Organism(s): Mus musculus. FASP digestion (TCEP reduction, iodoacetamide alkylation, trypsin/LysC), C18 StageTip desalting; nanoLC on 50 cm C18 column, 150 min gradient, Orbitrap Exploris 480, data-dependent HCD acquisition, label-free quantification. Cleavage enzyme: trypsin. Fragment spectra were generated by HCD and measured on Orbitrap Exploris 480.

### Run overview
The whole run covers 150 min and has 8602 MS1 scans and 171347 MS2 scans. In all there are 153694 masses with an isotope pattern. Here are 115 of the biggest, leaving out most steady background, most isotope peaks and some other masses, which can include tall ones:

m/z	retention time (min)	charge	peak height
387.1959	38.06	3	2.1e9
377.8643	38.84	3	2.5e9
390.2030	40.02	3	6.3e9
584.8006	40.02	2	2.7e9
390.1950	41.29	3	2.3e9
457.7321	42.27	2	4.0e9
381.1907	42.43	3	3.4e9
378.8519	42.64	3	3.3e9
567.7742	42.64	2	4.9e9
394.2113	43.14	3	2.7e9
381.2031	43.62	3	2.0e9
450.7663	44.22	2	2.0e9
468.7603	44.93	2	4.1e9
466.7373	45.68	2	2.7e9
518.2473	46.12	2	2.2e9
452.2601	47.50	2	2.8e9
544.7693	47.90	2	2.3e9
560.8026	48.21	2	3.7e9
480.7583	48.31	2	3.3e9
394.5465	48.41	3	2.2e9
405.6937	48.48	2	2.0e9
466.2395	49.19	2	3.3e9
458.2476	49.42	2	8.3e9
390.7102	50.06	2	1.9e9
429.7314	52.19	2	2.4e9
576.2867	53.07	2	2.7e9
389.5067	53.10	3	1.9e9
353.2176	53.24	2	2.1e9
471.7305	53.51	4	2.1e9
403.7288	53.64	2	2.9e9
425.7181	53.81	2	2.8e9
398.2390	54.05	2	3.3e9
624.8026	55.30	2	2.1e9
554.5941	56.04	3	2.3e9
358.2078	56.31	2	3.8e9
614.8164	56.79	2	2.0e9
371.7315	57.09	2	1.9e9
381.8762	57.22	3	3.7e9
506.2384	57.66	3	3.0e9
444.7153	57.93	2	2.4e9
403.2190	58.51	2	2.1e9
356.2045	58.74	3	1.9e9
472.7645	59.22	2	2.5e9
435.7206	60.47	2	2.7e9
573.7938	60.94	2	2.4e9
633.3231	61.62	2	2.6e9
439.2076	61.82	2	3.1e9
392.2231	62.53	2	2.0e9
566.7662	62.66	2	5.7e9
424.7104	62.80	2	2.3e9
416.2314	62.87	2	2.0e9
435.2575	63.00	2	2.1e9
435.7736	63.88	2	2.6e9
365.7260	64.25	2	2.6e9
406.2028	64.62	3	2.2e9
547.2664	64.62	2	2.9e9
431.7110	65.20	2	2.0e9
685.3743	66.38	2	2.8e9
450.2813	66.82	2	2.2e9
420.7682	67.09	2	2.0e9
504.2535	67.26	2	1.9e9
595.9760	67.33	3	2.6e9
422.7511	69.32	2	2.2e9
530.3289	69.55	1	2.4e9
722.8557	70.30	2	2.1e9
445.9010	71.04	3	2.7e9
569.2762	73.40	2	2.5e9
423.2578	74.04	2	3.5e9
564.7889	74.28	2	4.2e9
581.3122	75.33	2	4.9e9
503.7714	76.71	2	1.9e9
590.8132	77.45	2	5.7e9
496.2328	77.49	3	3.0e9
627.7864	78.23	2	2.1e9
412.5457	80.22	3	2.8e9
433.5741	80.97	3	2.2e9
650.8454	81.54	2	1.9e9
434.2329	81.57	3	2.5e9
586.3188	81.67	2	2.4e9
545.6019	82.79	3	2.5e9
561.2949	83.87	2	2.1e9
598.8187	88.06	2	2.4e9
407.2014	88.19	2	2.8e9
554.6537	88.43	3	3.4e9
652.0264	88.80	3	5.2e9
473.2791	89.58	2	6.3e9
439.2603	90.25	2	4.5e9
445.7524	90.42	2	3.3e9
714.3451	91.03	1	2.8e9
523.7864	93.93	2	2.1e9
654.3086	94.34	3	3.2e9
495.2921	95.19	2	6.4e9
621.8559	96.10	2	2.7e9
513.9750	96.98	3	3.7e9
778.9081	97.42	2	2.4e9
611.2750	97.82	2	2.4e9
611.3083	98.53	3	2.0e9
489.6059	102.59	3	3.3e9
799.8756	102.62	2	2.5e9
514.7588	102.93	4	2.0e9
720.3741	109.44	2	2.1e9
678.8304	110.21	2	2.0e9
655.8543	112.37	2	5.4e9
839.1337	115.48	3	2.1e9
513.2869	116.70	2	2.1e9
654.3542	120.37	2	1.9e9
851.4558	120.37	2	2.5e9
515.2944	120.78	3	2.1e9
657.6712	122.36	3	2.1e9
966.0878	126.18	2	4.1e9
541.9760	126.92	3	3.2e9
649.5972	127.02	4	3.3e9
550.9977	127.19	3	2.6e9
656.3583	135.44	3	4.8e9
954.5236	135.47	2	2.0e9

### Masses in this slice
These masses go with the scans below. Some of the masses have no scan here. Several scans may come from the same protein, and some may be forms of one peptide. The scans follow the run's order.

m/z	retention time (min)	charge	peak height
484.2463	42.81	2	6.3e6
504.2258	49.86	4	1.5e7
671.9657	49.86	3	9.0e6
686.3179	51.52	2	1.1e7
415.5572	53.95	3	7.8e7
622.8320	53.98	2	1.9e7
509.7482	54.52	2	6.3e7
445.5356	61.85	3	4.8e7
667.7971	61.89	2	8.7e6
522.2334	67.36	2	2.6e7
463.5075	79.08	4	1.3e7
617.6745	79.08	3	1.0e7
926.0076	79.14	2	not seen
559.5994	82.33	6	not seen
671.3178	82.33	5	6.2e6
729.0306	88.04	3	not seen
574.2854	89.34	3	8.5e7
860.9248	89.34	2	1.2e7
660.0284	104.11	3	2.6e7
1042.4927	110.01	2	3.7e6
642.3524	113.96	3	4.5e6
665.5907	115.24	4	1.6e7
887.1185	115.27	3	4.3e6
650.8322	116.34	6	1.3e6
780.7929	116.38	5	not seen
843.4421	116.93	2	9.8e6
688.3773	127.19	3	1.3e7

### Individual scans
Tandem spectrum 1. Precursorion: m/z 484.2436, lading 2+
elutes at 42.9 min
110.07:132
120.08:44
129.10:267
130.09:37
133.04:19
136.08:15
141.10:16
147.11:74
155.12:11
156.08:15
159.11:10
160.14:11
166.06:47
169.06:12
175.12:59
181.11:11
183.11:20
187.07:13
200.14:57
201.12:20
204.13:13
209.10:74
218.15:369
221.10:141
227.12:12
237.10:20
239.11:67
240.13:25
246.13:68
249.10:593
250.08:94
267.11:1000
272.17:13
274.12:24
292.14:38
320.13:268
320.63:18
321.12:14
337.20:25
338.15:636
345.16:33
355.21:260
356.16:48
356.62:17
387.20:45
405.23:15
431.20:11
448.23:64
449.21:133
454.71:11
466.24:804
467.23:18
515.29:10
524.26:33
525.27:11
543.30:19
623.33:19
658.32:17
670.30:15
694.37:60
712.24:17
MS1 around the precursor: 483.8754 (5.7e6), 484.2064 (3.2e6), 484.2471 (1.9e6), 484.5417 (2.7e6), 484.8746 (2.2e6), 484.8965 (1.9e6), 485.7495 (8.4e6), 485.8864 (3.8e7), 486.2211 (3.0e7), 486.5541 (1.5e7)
Ranking: {"C(cam)LAVHPDR": "probable"}
Annotated peaks: 110.07 = Imm-H, 133.04 = a1, 175.12 = y1, 246.13 = a2, 274.12 = b2, 345.16 = b3, 387.20 = y3, 524.26 = y4, 623.33 = y5, 694.37 = y6

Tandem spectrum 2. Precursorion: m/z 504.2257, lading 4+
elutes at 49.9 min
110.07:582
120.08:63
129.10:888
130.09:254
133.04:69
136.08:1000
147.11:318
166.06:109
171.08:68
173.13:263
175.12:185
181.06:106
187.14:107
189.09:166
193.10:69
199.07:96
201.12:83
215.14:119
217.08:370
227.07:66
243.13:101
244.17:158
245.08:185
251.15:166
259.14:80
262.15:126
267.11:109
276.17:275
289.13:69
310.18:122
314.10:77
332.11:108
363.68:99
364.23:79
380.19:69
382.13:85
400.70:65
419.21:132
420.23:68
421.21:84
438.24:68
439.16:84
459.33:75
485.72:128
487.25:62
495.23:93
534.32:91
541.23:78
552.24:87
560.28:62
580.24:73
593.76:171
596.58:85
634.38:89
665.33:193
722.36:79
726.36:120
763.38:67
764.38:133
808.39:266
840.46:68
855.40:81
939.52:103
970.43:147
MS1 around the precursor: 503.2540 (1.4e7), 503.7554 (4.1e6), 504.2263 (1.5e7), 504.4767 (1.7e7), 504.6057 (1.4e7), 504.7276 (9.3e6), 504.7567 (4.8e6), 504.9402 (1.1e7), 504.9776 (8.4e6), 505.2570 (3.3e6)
Ranking: {"IIHEDGYSEDEC(cam)KQYK": "confident"}
Annotated peaks: 110.07 = Imm-H, 129.10 = y1-H2O, 130.09 = y1-NH3, 133.04 = Imm-C(cam), 136.08 = Imm-Y, 147.11 = y1, 310.18 = y2, 363.68 = y5²⁺, 364.23 = b3, 380.19 = internal IHE, 382.13 = internal HED, 420.23 = y3-H2O, 421.21 = y3-NH3, 438.24 = y3, 439.16 = internal HEDG, 485.72 = y7²⁺, 541.23 = y8-H2O²⁺, 593.76 = y9²⁺, 596.58 = y14³⁺, 665.33 = b6, 726.36 = y5, 855.40 = y6, 970.43 = y7
Probable second peptide in the scan: DESLKVDEHLAKK (3+), giving 245.08 = b2, 332.11 = b3, 459.33 = y4, 840.46 = y7, 939.52 = y8

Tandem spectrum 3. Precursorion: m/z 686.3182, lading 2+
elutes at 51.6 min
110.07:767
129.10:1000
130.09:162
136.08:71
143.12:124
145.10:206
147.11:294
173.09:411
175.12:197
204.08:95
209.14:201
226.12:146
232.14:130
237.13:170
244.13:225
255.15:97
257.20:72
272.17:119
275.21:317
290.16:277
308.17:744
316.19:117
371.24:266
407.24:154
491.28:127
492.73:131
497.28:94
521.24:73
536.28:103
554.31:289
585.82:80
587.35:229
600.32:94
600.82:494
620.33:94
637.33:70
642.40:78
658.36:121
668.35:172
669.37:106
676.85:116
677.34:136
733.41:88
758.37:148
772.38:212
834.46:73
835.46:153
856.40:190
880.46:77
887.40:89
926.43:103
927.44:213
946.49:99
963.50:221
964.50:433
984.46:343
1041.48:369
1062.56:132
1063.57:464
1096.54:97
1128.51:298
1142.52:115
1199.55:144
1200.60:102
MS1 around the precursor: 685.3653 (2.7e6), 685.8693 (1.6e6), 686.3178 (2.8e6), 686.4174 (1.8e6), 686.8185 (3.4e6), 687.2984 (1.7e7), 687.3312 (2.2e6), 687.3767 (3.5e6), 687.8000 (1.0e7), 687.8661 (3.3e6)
Ranking: {"TAASGPDSMGGPAPR": "confident"}
Annotated peaks: 145.10 = a2, 173.09 = b2, 175.12 = y1, 226.12 = b3-H2O, 244.13 = b3, 255.15 = y2-NH3, 272.17 = y2, 492.73 = y10²⁺, 497.28 = y5, 521.24 = y11²⁺, 554.31 = y6, 772.38 = y8, 887.40 = y9, 984.46 = y10, 1041.48 = y11, 1128.51 = y12, 1199.55 = y13
Probable second peptide in the scan: GIHVETLETDKK (2+), giving 147.11 = y1, 275.21 = y2, 308.17 = b3, 407.24 = b4, 491.28 = y4, 536.28 = b5, 620.33 = y5, 637.33 = b6, 733.41 = y6, 834.46 = y7, 963.50 = y8, 1062.56 = y9

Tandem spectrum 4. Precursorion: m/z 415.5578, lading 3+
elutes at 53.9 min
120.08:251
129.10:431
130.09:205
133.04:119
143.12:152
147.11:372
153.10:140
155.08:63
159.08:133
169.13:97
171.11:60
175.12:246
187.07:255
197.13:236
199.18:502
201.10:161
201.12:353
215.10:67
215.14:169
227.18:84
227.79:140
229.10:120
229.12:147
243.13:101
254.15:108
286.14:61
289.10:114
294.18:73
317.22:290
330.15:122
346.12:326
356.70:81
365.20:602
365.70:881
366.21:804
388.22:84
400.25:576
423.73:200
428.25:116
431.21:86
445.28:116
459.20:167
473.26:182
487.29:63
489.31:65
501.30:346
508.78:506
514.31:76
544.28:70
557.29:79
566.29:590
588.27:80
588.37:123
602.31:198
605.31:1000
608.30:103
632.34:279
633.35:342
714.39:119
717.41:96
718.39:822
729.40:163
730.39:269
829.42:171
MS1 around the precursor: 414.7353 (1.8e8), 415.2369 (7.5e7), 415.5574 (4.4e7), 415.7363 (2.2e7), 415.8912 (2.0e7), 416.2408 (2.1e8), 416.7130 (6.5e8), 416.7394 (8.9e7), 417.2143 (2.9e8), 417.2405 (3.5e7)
Ranking: {"IDAVDAETVRR": "confident"}
Annotated peaks: 175.12 = y1, 201.12 = a2, 229.12 = b2, 286.14 = internal DAV, 366.21 = y6²⁺, 423.73 = y7²⁺, 473.26 = y8²⁺, 508.78 = y9²⁺, 514.31 = y4-NH3, 557.29 = y10-H2O²⁺, 566.29 = y10²⁺, 714.39 = y6-NH3, 829.42 = y7-NH3

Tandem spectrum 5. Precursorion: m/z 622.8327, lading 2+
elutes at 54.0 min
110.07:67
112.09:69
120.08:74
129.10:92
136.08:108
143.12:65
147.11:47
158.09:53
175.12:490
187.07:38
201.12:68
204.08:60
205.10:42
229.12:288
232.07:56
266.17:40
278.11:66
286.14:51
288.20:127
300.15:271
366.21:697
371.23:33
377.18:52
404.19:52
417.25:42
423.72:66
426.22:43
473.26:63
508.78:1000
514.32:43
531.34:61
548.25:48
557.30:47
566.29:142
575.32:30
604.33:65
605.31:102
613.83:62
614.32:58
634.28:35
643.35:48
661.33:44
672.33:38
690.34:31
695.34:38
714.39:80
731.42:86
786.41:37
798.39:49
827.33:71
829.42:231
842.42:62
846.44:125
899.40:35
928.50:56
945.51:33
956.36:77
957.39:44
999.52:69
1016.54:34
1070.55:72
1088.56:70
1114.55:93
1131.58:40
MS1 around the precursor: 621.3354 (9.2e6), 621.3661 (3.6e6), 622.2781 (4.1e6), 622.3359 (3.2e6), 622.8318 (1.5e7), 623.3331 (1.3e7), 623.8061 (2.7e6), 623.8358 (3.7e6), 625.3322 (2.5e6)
The same neutral mass as scan 4, at another charge and at about the same time. The peaks in common include that scan's b2, y1, y6²⁺, y7²⁺, y8²⁺, y9²⁺ and y10²⁺.
Ranking: {"IDAVDAETVRR": "confident"}
Annotated peaks: 112.09 = Imm-R-NH3, 158.09 = y1-NH3, 175.12 = y1, 187.07 = internal DA, 201.12 = a2, 229.12 = b2, 286.14 = internal DAV, 300.15 = b3, 366.21 = y6²⁺, 423.72 = y7²⁺, 473.26 = y8²⁺, 508.78 = y9²⁺, 531.34 = y4, 566.29 = y10²⁺, 614.32 = parent-NH3²⁺, 643.35 = y5-NH3, 714.39 = y6-NH3, 731.42 = y6, 829.42 = y7-NH3, 846.44 = y7, 945.51 = y8, 999.52 = y9-NH3, 1016.54 = y9, 1070.55 = b10, 1114.55 = y10-NH3, 1131.58 = y10
Probable second peptide in the scan: FGATAHLGSPC(cam)K (2+), giving 147.11 = y1, 205.10 = b2, 377.18 = b4, 404.19 = y3, 548.25 = y5, 661.33 = y6, 798.39 = y7

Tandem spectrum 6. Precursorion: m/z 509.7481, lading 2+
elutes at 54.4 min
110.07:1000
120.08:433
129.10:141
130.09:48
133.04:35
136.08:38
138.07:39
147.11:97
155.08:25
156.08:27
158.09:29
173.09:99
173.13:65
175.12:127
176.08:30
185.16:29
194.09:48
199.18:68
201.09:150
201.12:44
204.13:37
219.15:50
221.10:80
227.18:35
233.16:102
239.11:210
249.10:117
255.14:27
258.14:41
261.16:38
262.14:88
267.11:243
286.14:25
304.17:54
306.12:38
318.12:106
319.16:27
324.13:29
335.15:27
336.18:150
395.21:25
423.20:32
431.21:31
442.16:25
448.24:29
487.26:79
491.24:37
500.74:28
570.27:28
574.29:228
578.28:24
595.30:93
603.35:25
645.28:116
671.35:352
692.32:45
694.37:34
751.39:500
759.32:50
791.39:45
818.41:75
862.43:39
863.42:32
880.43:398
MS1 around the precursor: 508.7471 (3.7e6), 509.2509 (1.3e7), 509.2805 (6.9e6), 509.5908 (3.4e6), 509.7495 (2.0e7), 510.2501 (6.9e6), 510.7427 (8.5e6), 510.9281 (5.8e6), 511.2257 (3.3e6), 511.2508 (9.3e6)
Ranking: {"HEGVFIC(cam)R at M+1": "probable"}
Annotated peaks: 110.07 = Imm-H, 120.08 = Imm-F, 133.04 = Imm-C(cam), 158.09 = y1-NH3, 175.12 = y1, 233.16 = internal FI-CO, 239.11 = a2, 249.10 = b2-H2O, 261.16 = internal FI, 267.11 = b2, 286.14 = internal EGV, 304.17 = internal GVF, 306.12 = b3-H2O, 318.12 = y2-NH3, 324.13 = b3, 335.15 = y2, 395.21 = a4, 423.20 = b4, 431.21 = y3-NH3, 448.24 = y3, 500.74 = parent-NH3²⁺, 570.27 = b5, 578.28 = y4-NH3, 595.30 = y4, 694.37 = y5, 751.39 = y6, 862.43 = y7-H2O, 880.43 = y7
Probable second peptide in the scan: AEFPSGSAPR (2+), giving 201.09 = b2, 487.26 = y5, 574.29 = y6, 671.35 = y7, 818.41 = y8

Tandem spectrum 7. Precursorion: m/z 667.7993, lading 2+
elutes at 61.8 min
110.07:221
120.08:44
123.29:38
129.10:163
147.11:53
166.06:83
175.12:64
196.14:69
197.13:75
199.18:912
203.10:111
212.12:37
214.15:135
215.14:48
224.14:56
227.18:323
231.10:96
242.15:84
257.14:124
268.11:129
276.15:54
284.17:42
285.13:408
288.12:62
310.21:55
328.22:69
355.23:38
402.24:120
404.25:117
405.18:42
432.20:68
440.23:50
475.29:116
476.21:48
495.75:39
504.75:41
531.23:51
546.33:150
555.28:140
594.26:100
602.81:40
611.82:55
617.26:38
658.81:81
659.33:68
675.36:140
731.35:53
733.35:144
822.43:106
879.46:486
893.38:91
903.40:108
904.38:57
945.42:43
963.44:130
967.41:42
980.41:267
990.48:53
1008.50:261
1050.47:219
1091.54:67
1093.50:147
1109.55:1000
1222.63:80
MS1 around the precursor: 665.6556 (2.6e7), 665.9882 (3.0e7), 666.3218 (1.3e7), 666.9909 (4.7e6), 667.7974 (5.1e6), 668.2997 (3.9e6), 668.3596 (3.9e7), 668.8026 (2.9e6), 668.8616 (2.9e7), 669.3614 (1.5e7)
Ranking: {"FHFGDSLC(cam)SHK": "confident"}
Annotated peaks: 110.07 = Imm-H, 120.08 = Imm-F, 129.10 = y1-H2O, 147.11 = y1, 257.14 = a2, 284.17 = y2, 285.13 = b2, 432.20 = b3, 531.23 = y4, 594.26 = y10²⁺, 731.35 = y6, 903.40 = y8, 1050.47 = y9
Probable second peptide in the scan: IITEGFEAAKEK (2+), giving 227.18 = b2, 276.15 = y2, 328.22 = b3, 404.25 = y3, 475.29 = y4, 675.36 = y6, 822.43 = y7, 879.46 = y8, 1008.50 = y9, 1109.55 = y10, 1222.63 = y11

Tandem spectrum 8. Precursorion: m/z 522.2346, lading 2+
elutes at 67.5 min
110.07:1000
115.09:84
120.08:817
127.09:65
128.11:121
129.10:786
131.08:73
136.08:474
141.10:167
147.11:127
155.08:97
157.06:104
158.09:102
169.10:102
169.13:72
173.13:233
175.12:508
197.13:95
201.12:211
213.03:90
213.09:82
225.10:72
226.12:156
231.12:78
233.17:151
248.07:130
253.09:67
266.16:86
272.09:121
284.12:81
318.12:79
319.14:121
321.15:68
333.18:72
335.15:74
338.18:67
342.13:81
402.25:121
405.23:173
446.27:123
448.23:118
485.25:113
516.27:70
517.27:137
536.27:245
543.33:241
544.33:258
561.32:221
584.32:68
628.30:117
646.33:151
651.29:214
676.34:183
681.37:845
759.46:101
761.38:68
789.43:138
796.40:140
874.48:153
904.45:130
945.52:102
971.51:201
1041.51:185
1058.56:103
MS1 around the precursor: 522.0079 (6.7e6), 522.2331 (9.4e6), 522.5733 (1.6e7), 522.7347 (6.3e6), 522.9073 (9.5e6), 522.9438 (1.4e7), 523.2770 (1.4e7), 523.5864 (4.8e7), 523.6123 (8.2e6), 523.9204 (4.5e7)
Ranking: {"SC(cam)DPVFYR": "confident"}
Annotated peaks: 120.08 = Imm-F, 136.08 = Imm-Y, 158.09 = y1-NH3, 175.12 = y1, 248.07 = b2, 321.15 = y2-NH3, 338.18 = y2, 485.25 = y3, 584.32 = y4, 681.37 = y5, 796.40 = y6
Probable second peptide in the scan: HDLDLIC(cam)R (2+), giving 253.09 = b2, 335.15 = y2, 448.23 = y3, 561.32 = y4, 676.34 = y5, 789.43 = y6, 904.45 = y7

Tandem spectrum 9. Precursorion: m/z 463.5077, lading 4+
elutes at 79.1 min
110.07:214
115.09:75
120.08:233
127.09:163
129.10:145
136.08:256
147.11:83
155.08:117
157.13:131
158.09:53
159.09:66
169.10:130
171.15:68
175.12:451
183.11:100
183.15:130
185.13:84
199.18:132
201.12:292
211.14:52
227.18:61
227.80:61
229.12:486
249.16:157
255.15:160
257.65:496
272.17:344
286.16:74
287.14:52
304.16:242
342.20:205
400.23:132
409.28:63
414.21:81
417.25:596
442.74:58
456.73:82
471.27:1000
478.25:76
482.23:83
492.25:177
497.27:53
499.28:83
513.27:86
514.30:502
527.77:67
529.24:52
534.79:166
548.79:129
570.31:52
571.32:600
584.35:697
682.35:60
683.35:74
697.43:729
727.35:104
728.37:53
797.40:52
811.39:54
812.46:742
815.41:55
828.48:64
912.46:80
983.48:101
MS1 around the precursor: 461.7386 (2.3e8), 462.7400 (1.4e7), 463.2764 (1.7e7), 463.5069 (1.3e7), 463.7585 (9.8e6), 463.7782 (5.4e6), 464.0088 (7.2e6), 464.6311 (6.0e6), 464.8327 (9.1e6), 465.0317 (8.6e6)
Ranking: {"YIHDKSPAIAALGPIER": "confident"}
Annotated peaks: 110.07 = Imm-H, 136.08 = Imm-Y, 158.09 = y1-NH3, 175.12 = y1, 249.16 = a2, 257.65 = y4²⁺, 286.16 = y5²⁺, 287.14 = y2-NH3, 304.16 = y2, 414.21 = b3, 417.25 = y3, 456.73 = b8²⁺, 497.27 = y4-NH3, 513.27 = b9²⁺, 514.30 = y4, 529.24 = b4, 548.79 = b10²⁺, 571.32 = y5, 912.46 = b8
Probable second peptide in the scan: IDLLAQPR (2+), giving 229.12 = b2, 272.17 = y2, 342.20 = b3, 400.23 = y3, 471.27 = y4, 584.35 = y5, 697.43 = y6, 812.46 = y7

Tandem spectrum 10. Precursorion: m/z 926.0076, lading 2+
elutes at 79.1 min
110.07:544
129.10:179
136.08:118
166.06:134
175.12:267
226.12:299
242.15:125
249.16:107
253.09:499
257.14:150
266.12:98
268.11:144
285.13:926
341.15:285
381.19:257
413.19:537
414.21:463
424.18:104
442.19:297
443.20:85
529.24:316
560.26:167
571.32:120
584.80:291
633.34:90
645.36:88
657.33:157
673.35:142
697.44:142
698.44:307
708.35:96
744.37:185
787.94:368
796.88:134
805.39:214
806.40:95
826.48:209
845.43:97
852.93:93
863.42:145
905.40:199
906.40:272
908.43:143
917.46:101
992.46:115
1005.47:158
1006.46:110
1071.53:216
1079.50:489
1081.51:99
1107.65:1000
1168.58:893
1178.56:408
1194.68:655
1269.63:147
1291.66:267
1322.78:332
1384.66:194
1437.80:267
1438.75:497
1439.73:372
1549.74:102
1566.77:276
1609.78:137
The same neutral mass as scan 9, in a different charge state and at about the same time. The peaks in common include scan 9's b3, b4, y1 and y5.
Ranking: {"YIHDKSPAIAALGPIER": "confident"}
Annotated peaks: 110.07 = Imm-H, 136.08 = Imm-Y, 175.12 = y1, 242.15 = internal ALG, 249.16 = a2, 381.19 = internal HDK, 414.21 = b3, 529.24 = b4, 571.32 = y5, 657.33 = b5, 744.37 = b6, 787.94 = y15²⁺, 826.48 = y8, 1107.65 = y11, 1194.68 = y12, 1322.78 = y13, 1437.80 = y14
Probable second peptide in the scan: FHQFLVSETESGNISR (2+), giving 285.13 = b2, 413.19 = b3, 560.26 = b4, 673.35 = b5, 863.42 = y8, 992.46 = y9, 1079.50 = y10, 1178.56 = y11, 1566.77 = y14

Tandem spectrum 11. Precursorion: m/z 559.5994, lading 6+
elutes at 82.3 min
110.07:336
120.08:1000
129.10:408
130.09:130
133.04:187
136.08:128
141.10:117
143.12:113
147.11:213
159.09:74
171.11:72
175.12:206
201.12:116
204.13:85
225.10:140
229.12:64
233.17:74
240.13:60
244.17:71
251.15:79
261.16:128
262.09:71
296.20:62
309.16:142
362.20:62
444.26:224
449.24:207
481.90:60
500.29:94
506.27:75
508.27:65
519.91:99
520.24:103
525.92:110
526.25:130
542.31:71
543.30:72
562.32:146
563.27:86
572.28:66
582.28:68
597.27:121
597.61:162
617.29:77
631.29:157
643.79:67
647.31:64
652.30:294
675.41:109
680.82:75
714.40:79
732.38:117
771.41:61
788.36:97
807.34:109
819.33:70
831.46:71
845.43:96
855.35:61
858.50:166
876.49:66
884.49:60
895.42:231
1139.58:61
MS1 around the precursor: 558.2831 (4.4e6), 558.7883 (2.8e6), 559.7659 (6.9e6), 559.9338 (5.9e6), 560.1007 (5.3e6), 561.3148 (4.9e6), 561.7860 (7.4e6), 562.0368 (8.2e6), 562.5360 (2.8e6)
Ranking: {"APSHIYSGHSSHVTNVDFLC(cam)EDSHLISTGGK": "probable"}
Annotated peaks: 110.07 = Imm-H, 120.08 = Imm-F, 129.10 = y1-H2O, 130.09 = y1-NH3, 133.04 = Imm-C(cam), 136.08 = Imm-Y, 141.10 = a2, 147.11 = y1, 201.12 = internal VT, 204.13 = y2, 225.10 = internal SH, 251.15 = internal HI, 261.16 = y3, 362.20 = y4, 449.24 = y5, 506.27 = b5, 525.92 = b15³⁺, 526.25 = b15³⁺ M+1, 562.32 = y6, 563.27 = y11-H2O²⁺, 572.28 = y11²⁺, 597.27 = b17³⁺, 631.29 = b12²⁺, 643.79 = y12-NH3²⁺, 652.30 = y12²⁺, 675.41 = y7, 680.82 = b13²⁺, 788.36 = b15²⁺, 895.42 = b17²⁺

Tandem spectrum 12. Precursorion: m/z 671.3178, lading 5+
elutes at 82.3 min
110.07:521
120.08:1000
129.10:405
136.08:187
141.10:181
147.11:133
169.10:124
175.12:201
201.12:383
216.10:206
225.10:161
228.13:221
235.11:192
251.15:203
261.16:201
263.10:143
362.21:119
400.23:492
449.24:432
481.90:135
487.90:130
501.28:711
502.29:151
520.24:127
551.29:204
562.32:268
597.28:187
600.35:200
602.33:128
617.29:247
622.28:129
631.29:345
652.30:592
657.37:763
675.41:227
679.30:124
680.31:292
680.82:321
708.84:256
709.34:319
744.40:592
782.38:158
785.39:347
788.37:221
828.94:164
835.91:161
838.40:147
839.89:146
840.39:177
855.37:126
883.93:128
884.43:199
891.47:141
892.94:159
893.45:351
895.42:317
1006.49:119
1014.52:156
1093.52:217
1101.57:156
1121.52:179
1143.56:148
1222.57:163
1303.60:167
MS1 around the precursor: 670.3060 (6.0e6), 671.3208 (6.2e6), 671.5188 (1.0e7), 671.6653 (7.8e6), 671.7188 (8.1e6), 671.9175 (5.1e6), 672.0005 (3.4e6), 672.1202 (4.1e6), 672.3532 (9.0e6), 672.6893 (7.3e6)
The same neutral mass as scan 11, at another charge and at about the same time. The peaks in common include scan 11's b17²⁺, b17³⁺, y1, y3, y5, y6, y7 and y12²⁺.
Ranking: {"APSHIYSGHSSHVTNVDFLC(cam)EDSHLISTGGK": "confident"}
Annotated peaks: 110.07 = Imm-H, 120.08 = Imm-F, 129.10 = y1-H2O, 136.08 = Imm-Y, 141.10 = a2, 147.11 = y1, 169.10 = b2, 201.12 = internal VT, 216.10 = internal TN, 225.10 = internal SH, 228.13 = a3, 235.11 = internal DF-CO, 261.16 = y3, 263.10 = internal DF, 449.24 = y5, 487.90 = b14³⁺, 562.32 = y6, 597.28 = b17³⁺, 622.28 = b12-H2O²⁺, 631.29 = b12²⁺, 652.30 = y12²⁺, 675.41 = y7, 680.82 = b13²⁺, 708.84 = y13²⁺, 709.34 = y13²⁺ M+1, 782.38 = y14²⁺, 788.37 = b15²⁺, 839.89 = y15²⁺, 840.39 = y15²⁺ M+1, 895.42 = b17²⁺, 1014.52 = y10, 1143.56 = y11, 1303.60 = y12
Probable second peptide in the scan: GGLNTPLHESDFSGVTPQR (3+), giving 175.12 = y1, 400.23 = y3, 501.28 = y4, 657.37 = y6, 744.40 = y7, 891.47 = y8, 1093.52 = y10, 1121.52 = b11, 1222.57 = y11

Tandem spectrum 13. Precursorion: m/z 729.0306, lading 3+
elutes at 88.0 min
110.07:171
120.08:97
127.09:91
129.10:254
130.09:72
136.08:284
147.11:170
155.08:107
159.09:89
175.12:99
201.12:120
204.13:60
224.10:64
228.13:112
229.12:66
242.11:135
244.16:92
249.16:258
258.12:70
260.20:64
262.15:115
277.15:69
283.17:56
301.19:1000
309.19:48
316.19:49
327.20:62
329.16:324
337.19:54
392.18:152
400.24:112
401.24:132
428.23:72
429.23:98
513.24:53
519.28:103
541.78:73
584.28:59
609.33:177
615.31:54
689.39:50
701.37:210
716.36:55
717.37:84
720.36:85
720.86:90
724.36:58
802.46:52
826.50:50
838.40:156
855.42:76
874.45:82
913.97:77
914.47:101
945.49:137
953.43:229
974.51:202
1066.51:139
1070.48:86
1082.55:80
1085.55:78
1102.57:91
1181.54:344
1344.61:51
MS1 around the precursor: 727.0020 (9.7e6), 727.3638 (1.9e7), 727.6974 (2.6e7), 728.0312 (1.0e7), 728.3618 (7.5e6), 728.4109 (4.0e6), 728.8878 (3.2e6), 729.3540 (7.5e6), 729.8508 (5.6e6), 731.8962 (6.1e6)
Ranking: {"GGLMPPHLYHQVYLTTDSR": "probable"}
Annotated peaks: 110.07 = Imm-H, 136.08 = Imm-Y, 175.12 = y1, 228.13 = b3, 262.15 = y2, 541.78 = y9²⁺, 855.42 = y7, 913.97 = y15²⁺, 914.47 = y15²⁺ M+1, 1082.55 = y9
Probable second peptide in the scan: LYDLDNDGYITR (2+), giving 277.15 = b2, 392.18 = b3, 609.33 = y5, 724.36 = y6, 838.40 = y7, 953.43 = y8, 1066.51 = y9, 1181.54 = y10, 1344.61 = y11

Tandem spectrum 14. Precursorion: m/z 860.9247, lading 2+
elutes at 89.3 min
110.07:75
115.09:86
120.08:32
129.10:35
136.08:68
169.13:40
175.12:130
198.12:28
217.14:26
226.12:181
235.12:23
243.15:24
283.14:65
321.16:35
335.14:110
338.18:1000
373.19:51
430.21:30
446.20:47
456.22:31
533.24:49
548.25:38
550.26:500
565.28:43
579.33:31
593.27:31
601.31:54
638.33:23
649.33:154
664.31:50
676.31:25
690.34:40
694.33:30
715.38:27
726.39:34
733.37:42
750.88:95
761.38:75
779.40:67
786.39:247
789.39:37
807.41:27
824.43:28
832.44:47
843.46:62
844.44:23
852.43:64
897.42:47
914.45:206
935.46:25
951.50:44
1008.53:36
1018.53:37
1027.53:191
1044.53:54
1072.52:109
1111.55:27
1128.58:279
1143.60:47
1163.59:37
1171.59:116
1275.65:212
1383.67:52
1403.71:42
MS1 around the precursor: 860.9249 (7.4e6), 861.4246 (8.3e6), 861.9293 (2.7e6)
Ranking: {"YGPQFTLQHVPDYR": "confident"}
Annotated peaks: 110.07 = Imm-H, 120.08 = Imm-F, 136.08 = Imm-Y, 175.12 = y1, 198.12 = internal PQ-CO, 226.12 = internal PQ, 283.14 = internal GPQ, 321.16 = y2-NH3, 338.18 = y2, 373.19 = internal PQF, 430.21 = internal GPQF, 446.20 = b4, 533.24 = y4-NH3, 550.26 = y4, 565.28 = a5, 593.27 = b5, 638.33 = y10²⁺, 649.33 = y5, 676.31 = b6-H2O, 715.38 = internal PQFTLQ, 750.88 = y12²⁺, 779.40 = y13²⁺, 786.39 = y6, 789.39 = b7-H2O, 807.41 = b7, 897.42 = y7-NH3, 914.45 = y7, 935.46 = b8, 1027.53 = y8, 1044.53 = a9, 1072.52 = b9, 1111.55 = y9-NH3, 1128.58 = y9, 1143.60 = a10, 1171.59 = b10, 1275.65 = y10, 1383.67 = b12, 1403.71 = y11

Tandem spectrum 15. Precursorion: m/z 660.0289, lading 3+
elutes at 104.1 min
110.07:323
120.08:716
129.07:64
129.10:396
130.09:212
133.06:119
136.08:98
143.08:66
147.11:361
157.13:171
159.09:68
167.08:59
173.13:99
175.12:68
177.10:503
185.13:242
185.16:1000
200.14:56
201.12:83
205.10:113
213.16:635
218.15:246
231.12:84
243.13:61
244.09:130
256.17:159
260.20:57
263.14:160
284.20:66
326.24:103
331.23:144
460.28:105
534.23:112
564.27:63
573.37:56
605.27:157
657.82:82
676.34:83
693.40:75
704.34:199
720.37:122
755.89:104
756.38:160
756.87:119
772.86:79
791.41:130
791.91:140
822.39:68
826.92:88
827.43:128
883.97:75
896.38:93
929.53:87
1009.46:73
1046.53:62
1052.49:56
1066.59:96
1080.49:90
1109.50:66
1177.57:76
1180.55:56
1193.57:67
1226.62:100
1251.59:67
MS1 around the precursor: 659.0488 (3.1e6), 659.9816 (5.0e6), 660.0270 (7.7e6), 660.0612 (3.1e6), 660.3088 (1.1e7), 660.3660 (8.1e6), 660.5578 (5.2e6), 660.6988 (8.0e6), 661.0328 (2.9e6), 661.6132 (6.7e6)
Ranking: {"IVLAAAGGVC(cam)HNELLELAK": "confident"}
Annotated peaks: 110.07 = Imm-H, 129.07 = internal AG, 129.10 = y1-H2O, 130.09 = y1-NH3, 143.08 = internal AA, 147.11 = y1, 157.13 = internal LA-CO, 185.13 = internal LA, 185.16 = a2, 200.14 = y2-H2O, 201.12 = y2-NH3, 213.16 = b2, 218.15 = y2, 243.13 = internal EL, 244.09 = internal NE, 256.17 = internal LAA, 284.20 = internal VLA, 326.24 = b3, 331.23 = y3, 460.28 = y4, 573.37 = y5, 720.37 = y13²⁺, 755.89 = y14²⁺, 791.41 = y15²⁺, 791.91 = y15²⁺ M+1, 826.92 = y16²⁺, 827.43 = y16²⁺ M+1, 929.53 = y8, 1066.59 = y9, 1226.62 = y10

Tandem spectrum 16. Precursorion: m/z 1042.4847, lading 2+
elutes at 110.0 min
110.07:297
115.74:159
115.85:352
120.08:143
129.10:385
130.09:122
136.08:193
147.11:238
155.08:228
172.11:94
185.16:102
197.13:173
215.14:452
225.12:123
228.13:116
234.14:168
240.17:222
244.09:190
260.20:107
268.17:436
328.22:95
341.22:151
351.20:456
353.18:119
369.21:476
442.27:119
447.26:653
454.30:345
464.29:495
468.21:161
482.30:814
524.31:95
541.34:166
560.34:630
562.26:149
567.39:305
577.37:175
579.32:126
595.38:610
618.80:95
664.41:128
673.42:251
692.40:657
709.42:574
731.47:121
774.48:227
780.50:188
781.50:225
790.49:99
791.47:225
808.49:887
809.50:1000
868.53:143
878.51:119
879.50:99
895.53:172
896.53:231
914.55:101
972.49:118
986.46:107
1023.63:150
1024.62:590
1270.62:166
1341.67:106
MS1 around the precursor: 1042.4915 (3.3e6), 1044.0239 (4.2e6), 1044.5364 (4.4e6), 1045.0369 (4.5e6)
Ranking: none found

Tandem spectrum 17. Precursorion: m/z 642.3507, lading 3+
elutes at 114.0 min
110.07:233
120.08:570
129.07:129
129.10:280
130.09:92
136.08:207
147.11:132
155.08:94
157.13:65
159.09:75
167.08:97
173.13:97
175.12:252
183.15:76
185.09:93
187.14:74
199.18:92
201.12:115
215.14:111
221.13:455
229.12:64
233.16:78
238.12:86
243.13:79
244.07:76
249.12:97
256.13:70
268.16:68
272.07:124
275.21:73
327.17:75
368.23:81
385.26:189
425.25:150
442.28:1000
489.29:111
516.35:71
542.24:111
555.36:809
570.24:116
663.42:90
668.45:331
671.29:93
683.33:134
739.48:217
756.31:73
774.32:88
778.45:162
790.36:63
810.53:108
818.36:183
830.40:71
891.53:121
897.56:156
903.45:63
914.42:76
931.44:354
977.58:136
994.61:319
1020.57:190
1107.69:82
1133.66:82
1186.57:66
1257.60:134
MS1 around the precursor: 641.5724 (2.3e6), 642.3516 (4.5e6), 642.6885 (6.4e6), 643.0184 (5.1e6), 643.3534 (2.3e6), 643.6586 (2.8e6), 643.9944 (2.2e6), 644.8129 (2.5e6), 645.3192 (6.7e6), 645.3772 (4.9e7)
Ranking: {"TFGNNHFLPSAALIGPLR": "confident"}
Annotated peaks: 110.07 = Imm-H, 120.08 = Imm-F, 155.08 = internal GP, 167.08 = internal PS-H2O, 175.12 = y1, 185.09 = internal PS, 221.13 = a2, 238.12 = internal PSA-H2O, 249.12 = b2, 256.13 = internal PSA, 268.16 = internal IGP, 327.17 = internal PSAA, 368.23 = y3-NH3, 385.26 = y3, 425.25 = y4-NH3, 442.28 = y4, 489.29 = y10-NH3²⁺, 555.36 = y5, 668.45 = y6, 671.29 = b6, 739.48 = y7, 810.53 = y8, 818.36 = b7, 897.56 = y9, 903.45 = a8, 914.42 = b8-NH3, 931.44 = b8, 977.58 = y10-NH3, 994.61 = y10, 1107.69 = y11, 1186.57 = b11, 1257.60 = b12

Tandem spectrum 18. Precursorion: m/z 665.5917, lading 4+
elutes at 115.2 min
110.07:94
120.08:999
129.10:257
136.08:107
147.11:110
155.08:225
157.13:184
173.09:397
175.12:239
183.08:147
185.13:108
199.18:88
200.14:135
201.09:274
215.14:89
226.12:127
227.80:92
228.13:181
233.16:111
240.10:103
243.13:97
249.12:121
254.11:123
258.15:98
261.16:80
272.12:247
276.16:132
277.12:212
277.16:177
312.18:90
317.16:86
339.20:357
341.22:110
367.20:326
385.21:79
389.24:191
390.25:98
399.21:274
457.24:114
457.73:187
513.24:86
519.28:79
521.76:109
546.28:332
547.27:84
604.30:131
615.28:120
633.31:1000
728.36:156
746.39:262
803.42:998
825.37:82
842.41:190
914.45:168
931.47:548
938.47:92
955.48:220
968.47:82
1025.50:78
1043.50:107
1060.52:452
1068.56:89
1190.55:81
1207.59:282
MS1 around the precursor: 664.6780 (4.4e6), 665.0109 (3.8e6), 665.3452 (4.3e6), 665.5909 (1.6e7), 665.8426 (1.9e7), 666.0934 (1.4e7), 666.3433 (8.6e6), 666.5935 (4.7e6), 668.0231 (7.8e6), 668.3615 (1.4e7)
Ranking: {"EAALLNLKDNQELFEQGLSFSHR": "confident"}
Annotated peaks: 110.07 = Imm-H, 120.08 = Imm-F, 157.13 = internal AL-CO, 173.09 = a2, 175.12 = y1, 183.08 = b2-H2O, 185.13 = internal AL, 200.14 = internal LN-CO, 201.09 = b2, 215.14 = internal EL-CO, 228.13 = internal LN, 233.16 = internal LF-CO, 243.13 = internal EL, 249.12 = internal FE-CO, 254.11 = b3-H2O, 258.15 = internal GLS, 261.16 = internal LF, 272.12 = b3, 277.12 = internal FE, 312.18 = y2, 317.16 = y5²⁺, 341.22 = internal LLN, 367.20 = b4-H2O, 385.21 = b4, 399.21 = y3, 457.24 = y8-H2O²⁺, 457.73 = y8-NH3²⁺, 521.76 = y9-H2O²⁺, 546.28 = y4, 604.30 = y10²⁺, 633.31 = y5, 746.39 = y6, 803.42 = y7, 914.45 = y8-NH3, 931.47 = y8, 1043.50 = y9-NH3, 1060.52 = y9, 1190.55 = y10-NH3, 1207.59 = y10

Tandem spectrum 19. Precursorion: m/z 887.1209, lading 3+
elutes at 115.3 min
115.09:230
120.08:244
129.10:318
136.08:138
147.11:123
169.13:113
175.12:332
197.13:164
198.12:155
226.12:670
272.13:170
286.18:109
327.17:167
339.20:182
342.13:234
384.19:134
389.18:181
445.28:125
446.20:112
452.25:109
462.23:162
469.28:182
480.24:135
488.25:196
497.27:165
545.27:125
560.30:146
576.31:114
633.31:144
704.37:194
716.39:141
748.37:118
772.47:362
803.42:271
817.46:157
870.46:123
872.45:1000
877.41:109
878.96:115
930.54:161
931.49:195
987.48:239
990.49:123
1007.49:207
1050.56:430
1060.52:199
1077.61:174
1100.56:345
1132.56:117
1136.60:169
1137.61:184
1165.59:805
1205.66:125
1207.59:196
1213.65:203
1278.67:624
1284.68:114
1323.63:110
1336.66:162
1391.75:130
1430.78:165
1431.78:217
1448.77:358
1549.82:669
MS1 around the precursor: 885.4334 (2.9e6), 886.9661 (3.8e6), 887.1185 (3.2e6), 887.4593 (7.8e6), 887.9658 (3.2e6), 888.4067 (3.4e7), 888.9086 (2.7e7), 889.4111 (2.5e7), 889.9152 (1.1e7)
Same neutral mass as scan 18, in a different charge state and at about the same time. Shared peaks include that scan's b3, y1, y5, y7, y9 and y10.
Ranking: {"EAALLNLKDNQELFEQGLSFSHR": "probable"}
Annotated peaks: 120.08 = Imm-F, 175.12 = y1, 272.13 = b3, 633.31 = y5, 803.42 = y7, 1060.52 = y9, 1165.59 = b21-H2O²⁺, 1207.59 = y10

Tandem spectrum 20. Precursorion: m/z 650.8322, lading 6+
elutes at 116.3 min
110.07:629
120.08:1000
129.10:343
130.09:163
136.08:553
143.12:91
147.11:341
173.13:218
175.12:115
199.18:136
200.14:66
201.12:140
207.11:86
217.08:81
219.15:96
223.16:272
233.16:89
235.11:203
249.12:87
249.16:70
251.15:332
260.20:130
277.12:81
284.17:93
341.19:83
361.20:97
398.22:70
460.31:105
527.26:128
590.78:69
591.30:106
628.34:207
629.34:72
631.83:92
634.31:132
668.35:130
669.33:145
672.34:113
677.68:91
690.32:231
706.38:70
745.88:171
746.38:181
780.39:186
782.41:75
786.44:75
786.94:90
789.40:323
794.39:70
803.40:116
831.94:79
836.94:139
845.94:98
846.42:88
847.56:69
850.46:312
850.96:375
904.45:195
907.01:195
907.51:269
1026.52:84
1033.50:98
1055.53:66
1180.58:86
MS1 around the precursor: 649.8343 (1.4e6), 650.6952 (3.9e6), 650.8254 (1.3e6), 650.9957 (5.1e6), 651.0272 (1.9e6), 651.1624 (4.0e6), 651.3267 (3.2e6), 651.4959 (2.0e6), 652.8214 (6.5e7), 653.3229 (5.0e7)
Ranking: {"FLHENQLTHTDLKPENILFVNSEFETLYNEHK": "probable"}
Annotated peaks: 110.07 = Imm-H, 120.08 = Imm-F, 129.10 = y1-H2O, 130.09 = y1-NH3, 136.08 = Imm-Y, 147.11 = y1, 207.11 = y3²⁺, 217.08 = internal TD, 223.16 = internal LH-CO, 233.16 = a2, 249.12 = internal EF-CO, 251.15 = internal LH, 277.12 = internal EF, 284.17 = y2, 398.22 = b3, 527.26 = b4, 590.78 = y9²⁺, 677.68 = b17³⁺, 690.32 = y5, 780.39 = b13-H2O²⁺, 789.40 = b13²⁺, 803.40 = y6, 904.45 = y7, 1033.50 = y8, 1180.58 = y9

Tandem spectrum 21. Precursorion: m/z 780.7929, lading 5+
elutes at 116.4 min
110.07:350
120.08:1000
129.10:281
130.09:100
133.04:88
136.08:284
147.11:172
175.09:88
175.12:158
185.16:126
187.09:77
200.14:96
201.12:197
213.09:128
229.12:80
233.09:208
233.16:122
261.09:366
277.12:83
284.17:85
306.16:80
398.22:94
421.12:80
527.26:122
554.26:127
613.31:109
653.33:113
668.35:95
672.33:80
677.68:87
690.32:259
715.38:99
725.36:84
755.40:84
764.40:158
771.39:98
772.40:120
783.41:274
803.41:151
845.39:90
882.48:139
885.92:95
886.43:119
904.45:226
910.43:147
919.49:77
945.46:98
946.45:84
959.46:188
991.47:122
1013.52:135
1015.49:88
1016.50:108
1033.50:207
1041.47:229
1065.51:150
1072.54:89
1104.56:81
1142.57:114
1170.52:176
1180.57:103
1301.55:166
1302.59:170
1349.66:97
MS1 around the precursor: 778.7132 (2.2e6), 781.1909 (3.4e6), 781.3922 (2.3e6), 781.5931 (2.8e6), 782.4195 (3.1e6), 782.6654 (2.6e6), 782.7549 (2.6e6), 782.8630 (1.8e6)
Same neutral mass as scan 20, at another charge and at about the same time. The peaks in common include that scan's b17³⁺, y1, y2, y5, y6, y7, y8 and y9.
Ranking: {"FLHENQLTHTDLKPENILFVNSEFETLYNEHK": "probable"}
Annotated peaks: 110.07 = Imm-H, 120.08 = Imm-F, 129.10 = y1-H2O, 130.09 = y1-NH3, 136.08 = Imm-Y, 147.11 = y1, 201.12 = internal DL-CO, 229.12 = internal DL, 233.16 = a2, 277.12 = internal EF, 284.17 = y2, 398.22 = b3, 527.26 = b4, 677.68 = b17³⁺, 690.32 = y5, 715.38 = b18³⁺, 725.36 = b12²⁺, 764.40 = b19³⁺, 803.41 = y6, 886.43 = y7-H2O, 904.45 = y7, 959.46 = b16²⁺, 1015.49 = y8-H2O, 1016.50 = y8-H2O M+1, 1033.50 = y8, 1180.57 = y9

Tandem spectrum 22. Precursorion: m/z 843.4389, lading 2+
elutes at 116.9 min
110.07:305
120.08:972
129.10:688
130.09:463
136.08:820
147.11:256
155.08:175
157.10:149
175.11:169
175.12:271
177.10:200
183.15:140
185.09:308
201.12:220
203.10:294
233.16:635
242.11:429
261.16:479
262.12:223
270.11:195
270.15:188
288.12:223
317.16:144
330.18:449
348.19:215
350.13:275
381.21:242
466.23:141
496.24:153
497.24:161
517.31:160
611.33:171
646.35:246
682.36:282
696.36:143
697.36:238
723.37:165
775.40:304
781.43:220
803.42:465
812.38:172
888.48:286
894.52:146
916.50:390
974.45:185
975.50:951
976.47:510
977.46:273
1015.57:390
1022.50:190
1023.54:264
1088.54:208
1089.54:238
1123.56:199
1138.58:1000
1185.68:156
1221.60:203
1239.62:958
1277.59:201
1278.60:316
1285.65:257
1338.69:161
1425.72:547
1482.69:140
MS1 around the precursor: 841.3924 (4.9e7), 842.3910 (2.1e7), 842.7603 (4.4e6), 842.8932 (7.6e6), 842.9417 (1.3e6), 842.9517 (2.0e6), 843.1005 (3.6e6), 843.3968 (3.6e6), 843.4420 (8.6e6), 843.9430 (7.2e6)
Ranking: {"IFSVTYSLEELQTR": "confident"}
Annotated peaks: 120.08 = Imm-F, 136.08 = Imm-Y, 175.12 = y1, 201.12 = internal VT, 233.16 = a2, 261.16 = b2, 330.18 = b3-H2O, 348.19 = b3, 517.31 = y4, 646.35 = y5, 775.40 = y6, 888.48 = y7, 1138.58 = y9, 1221.60 = y10-H2O, 1239.62 = y10, 1338.69 = y11, 1425.72 = y12
Probable second peptide in the scan: EGYVLTAVEGTVGDFK (2+), giving 147.11 = y1, 350.13 = b3, 466.23 = y4, 723.37 = y7, 1123.56 = y11

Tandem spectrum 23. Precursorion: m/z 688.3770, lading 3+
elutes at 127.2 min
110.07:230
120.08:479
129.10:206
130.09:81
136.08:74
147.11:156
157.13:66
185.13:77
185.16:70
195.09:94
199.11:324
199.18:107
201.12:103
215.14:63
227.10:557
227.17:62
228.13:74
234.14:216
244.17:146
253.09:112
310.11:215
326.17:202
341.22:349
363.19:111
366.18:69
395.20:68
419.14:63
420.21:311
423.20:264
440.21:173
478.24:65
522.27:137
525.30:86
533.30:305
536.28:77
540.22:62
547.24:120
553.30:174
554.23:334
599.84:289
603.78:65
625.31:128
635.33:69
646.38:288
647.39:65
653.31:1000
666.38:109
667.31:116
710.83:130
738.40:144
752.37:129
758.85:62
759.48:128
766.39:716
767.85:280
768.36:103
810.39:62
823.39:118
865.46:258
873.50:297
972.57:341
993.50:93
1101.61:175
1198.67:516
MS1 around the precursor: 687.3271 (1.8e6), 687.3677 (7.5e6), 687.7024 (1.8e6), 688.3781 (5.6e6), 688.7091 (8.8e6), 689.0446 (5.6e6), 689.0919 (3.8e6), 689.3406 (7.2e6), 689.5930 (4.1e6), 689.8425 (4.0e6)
Ranking: {"GHDIMVLVPEVNLLLGESK": "confident"}
Annotated peaks: 110.07 = Imm-H, 129.10 = y1-H2O, 130.09 = y1-NH3, 147.11 = y1, 195.09 = b2, 199.11 = internal PE-CO, 199.18 = internal LL-CO, 227.10 = internal PE, 227.17 = internal LL, 228.13 = internal NL, 234.14 = y2, 253.09 = internal HD, 310.11 = b3, 326.17 = internal VPE, 341.22 = internal NLL, 363.19 = y3, 366.18 = internal HDI, 395.20 = a4, 420.21 = y4, 423.20 = b4, 440.21 = internal PEVN, 533.30 = y5, 553.30 = internal PEVNL, 554.23 = b5, 599.84 = y11²⁺, 625.31 = a6, 646.38 = y6, 653.31 = b6, 666.38 = internal PEVNLL, 738.40 = a7, 766.39 = b7, 865.46 = b8, 873.50 = y8, 972.57 = y9, 1101.61 = y10, 1198.67 = y11

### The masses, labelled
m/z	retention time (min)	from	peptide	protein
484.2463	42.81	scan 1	C(cam)LAVHPDR	Eml1
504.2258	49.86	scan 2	IIHEDGYSEDEC(cam)KQYK	Gnai3
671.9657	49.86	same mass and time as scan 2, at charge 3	IIHEDGYSEDEC(cam)KQYK	Gnai3
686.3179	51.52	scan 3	TAASGPDSMGGPAPR	Yif1a
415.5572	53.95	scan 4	IDAVDAETVRR	Pmpcb
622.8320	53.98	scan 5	IDAVDAETVRR	Pmpcb
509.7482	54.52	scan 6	HEGVFIC(cam)R at M+1	Fbl
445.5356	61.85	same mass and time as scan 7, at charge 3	FHFGDSLC(cam)SHK	Pmpcb
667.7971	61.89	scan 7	FHFGDSLC(cam)SHK	Pmpcb
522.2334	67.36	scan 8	SC(cam)DPVFYR	Pcdhgc3
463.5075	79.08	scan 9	YIHDKSPAIAALGPIER	Pmpcb
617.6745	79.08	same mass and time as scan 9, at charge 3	YIHDKSPAIAALGPIER	Pmpcb
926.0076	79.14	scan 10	YIHDKSPAIAALGPIER	Pmpcb
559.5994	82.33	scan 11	APSHIYSGHSSHVTNVDFLC(cam)EDSHLISTGGK	Eml1
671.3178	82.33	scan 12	APSHIYSGHSSHVTNVDFLC(cam)EDSHLISTGGK	Eml1
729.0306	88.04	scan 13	GGLMPPHLYHQVYLTTDSR	Pcdhgc3
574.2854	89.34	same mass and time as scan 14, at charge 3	YGPQFTLQHVPDYR	Pcdhgc3
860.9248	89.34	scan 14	YGPQFTLQHVPDYR	Pcdhgc3
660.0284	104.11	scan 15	IVLAAAGGVC(cam)HNELLELAK	Pmpcb
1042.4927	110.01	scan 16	not assigned	-
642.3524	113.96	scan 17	TFGNNHFLPSAALIGPLR	a variant or close relative of Ugt1a6
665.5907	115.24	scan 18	EAALLNLKDNQELFEQGLSFSHR	Mrpl44
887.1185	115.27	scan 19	EAALLNLKDNQELFEQGLSFSHR	Mrpl44
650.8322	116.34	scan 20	FLHENQLTHTDLKPENILFVNSEFETLYNEHK	Clk3
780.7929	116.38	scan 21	FLHENQLTHTDLKPENILFVNSEFETLYNEHK	Clk3
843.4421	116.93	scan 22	IFSVTYSLEELQTR	Ugt1a6
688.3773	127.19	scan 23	GHDIMVLVPEVNLLLGESK	Ugt1a6

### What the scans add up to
- Scans 1, 11 and 12: 2 peptides of Echinoderm microtubule-associated protein-like 1 (Eml1, Q05BC3). These scans cover residues 275-282 and 774-804 of its 814 residues.
- Scans 4, 5, 7, 9, 10 and 15: 4 peptides of Mitochondrial-processing peptidase subunit beta (Pmpcb, Q9CXT8). These scans cover residues 239-268, 442-452 and 457-473 of its 489 residues.
- Scans 8, 13 and 14: 3 peptides of Protocadherin gamma-C3 (Pcdhgc3, Q91XX1). These scans cover residues 749-767, 791-798 and 881-894 of its 934 residues.
- Scans 17, 22 and 23: 3 peptides of UDP-glucuronosyltransferase 1A6 (Ugt1a6, Q64435) or of its close relatives.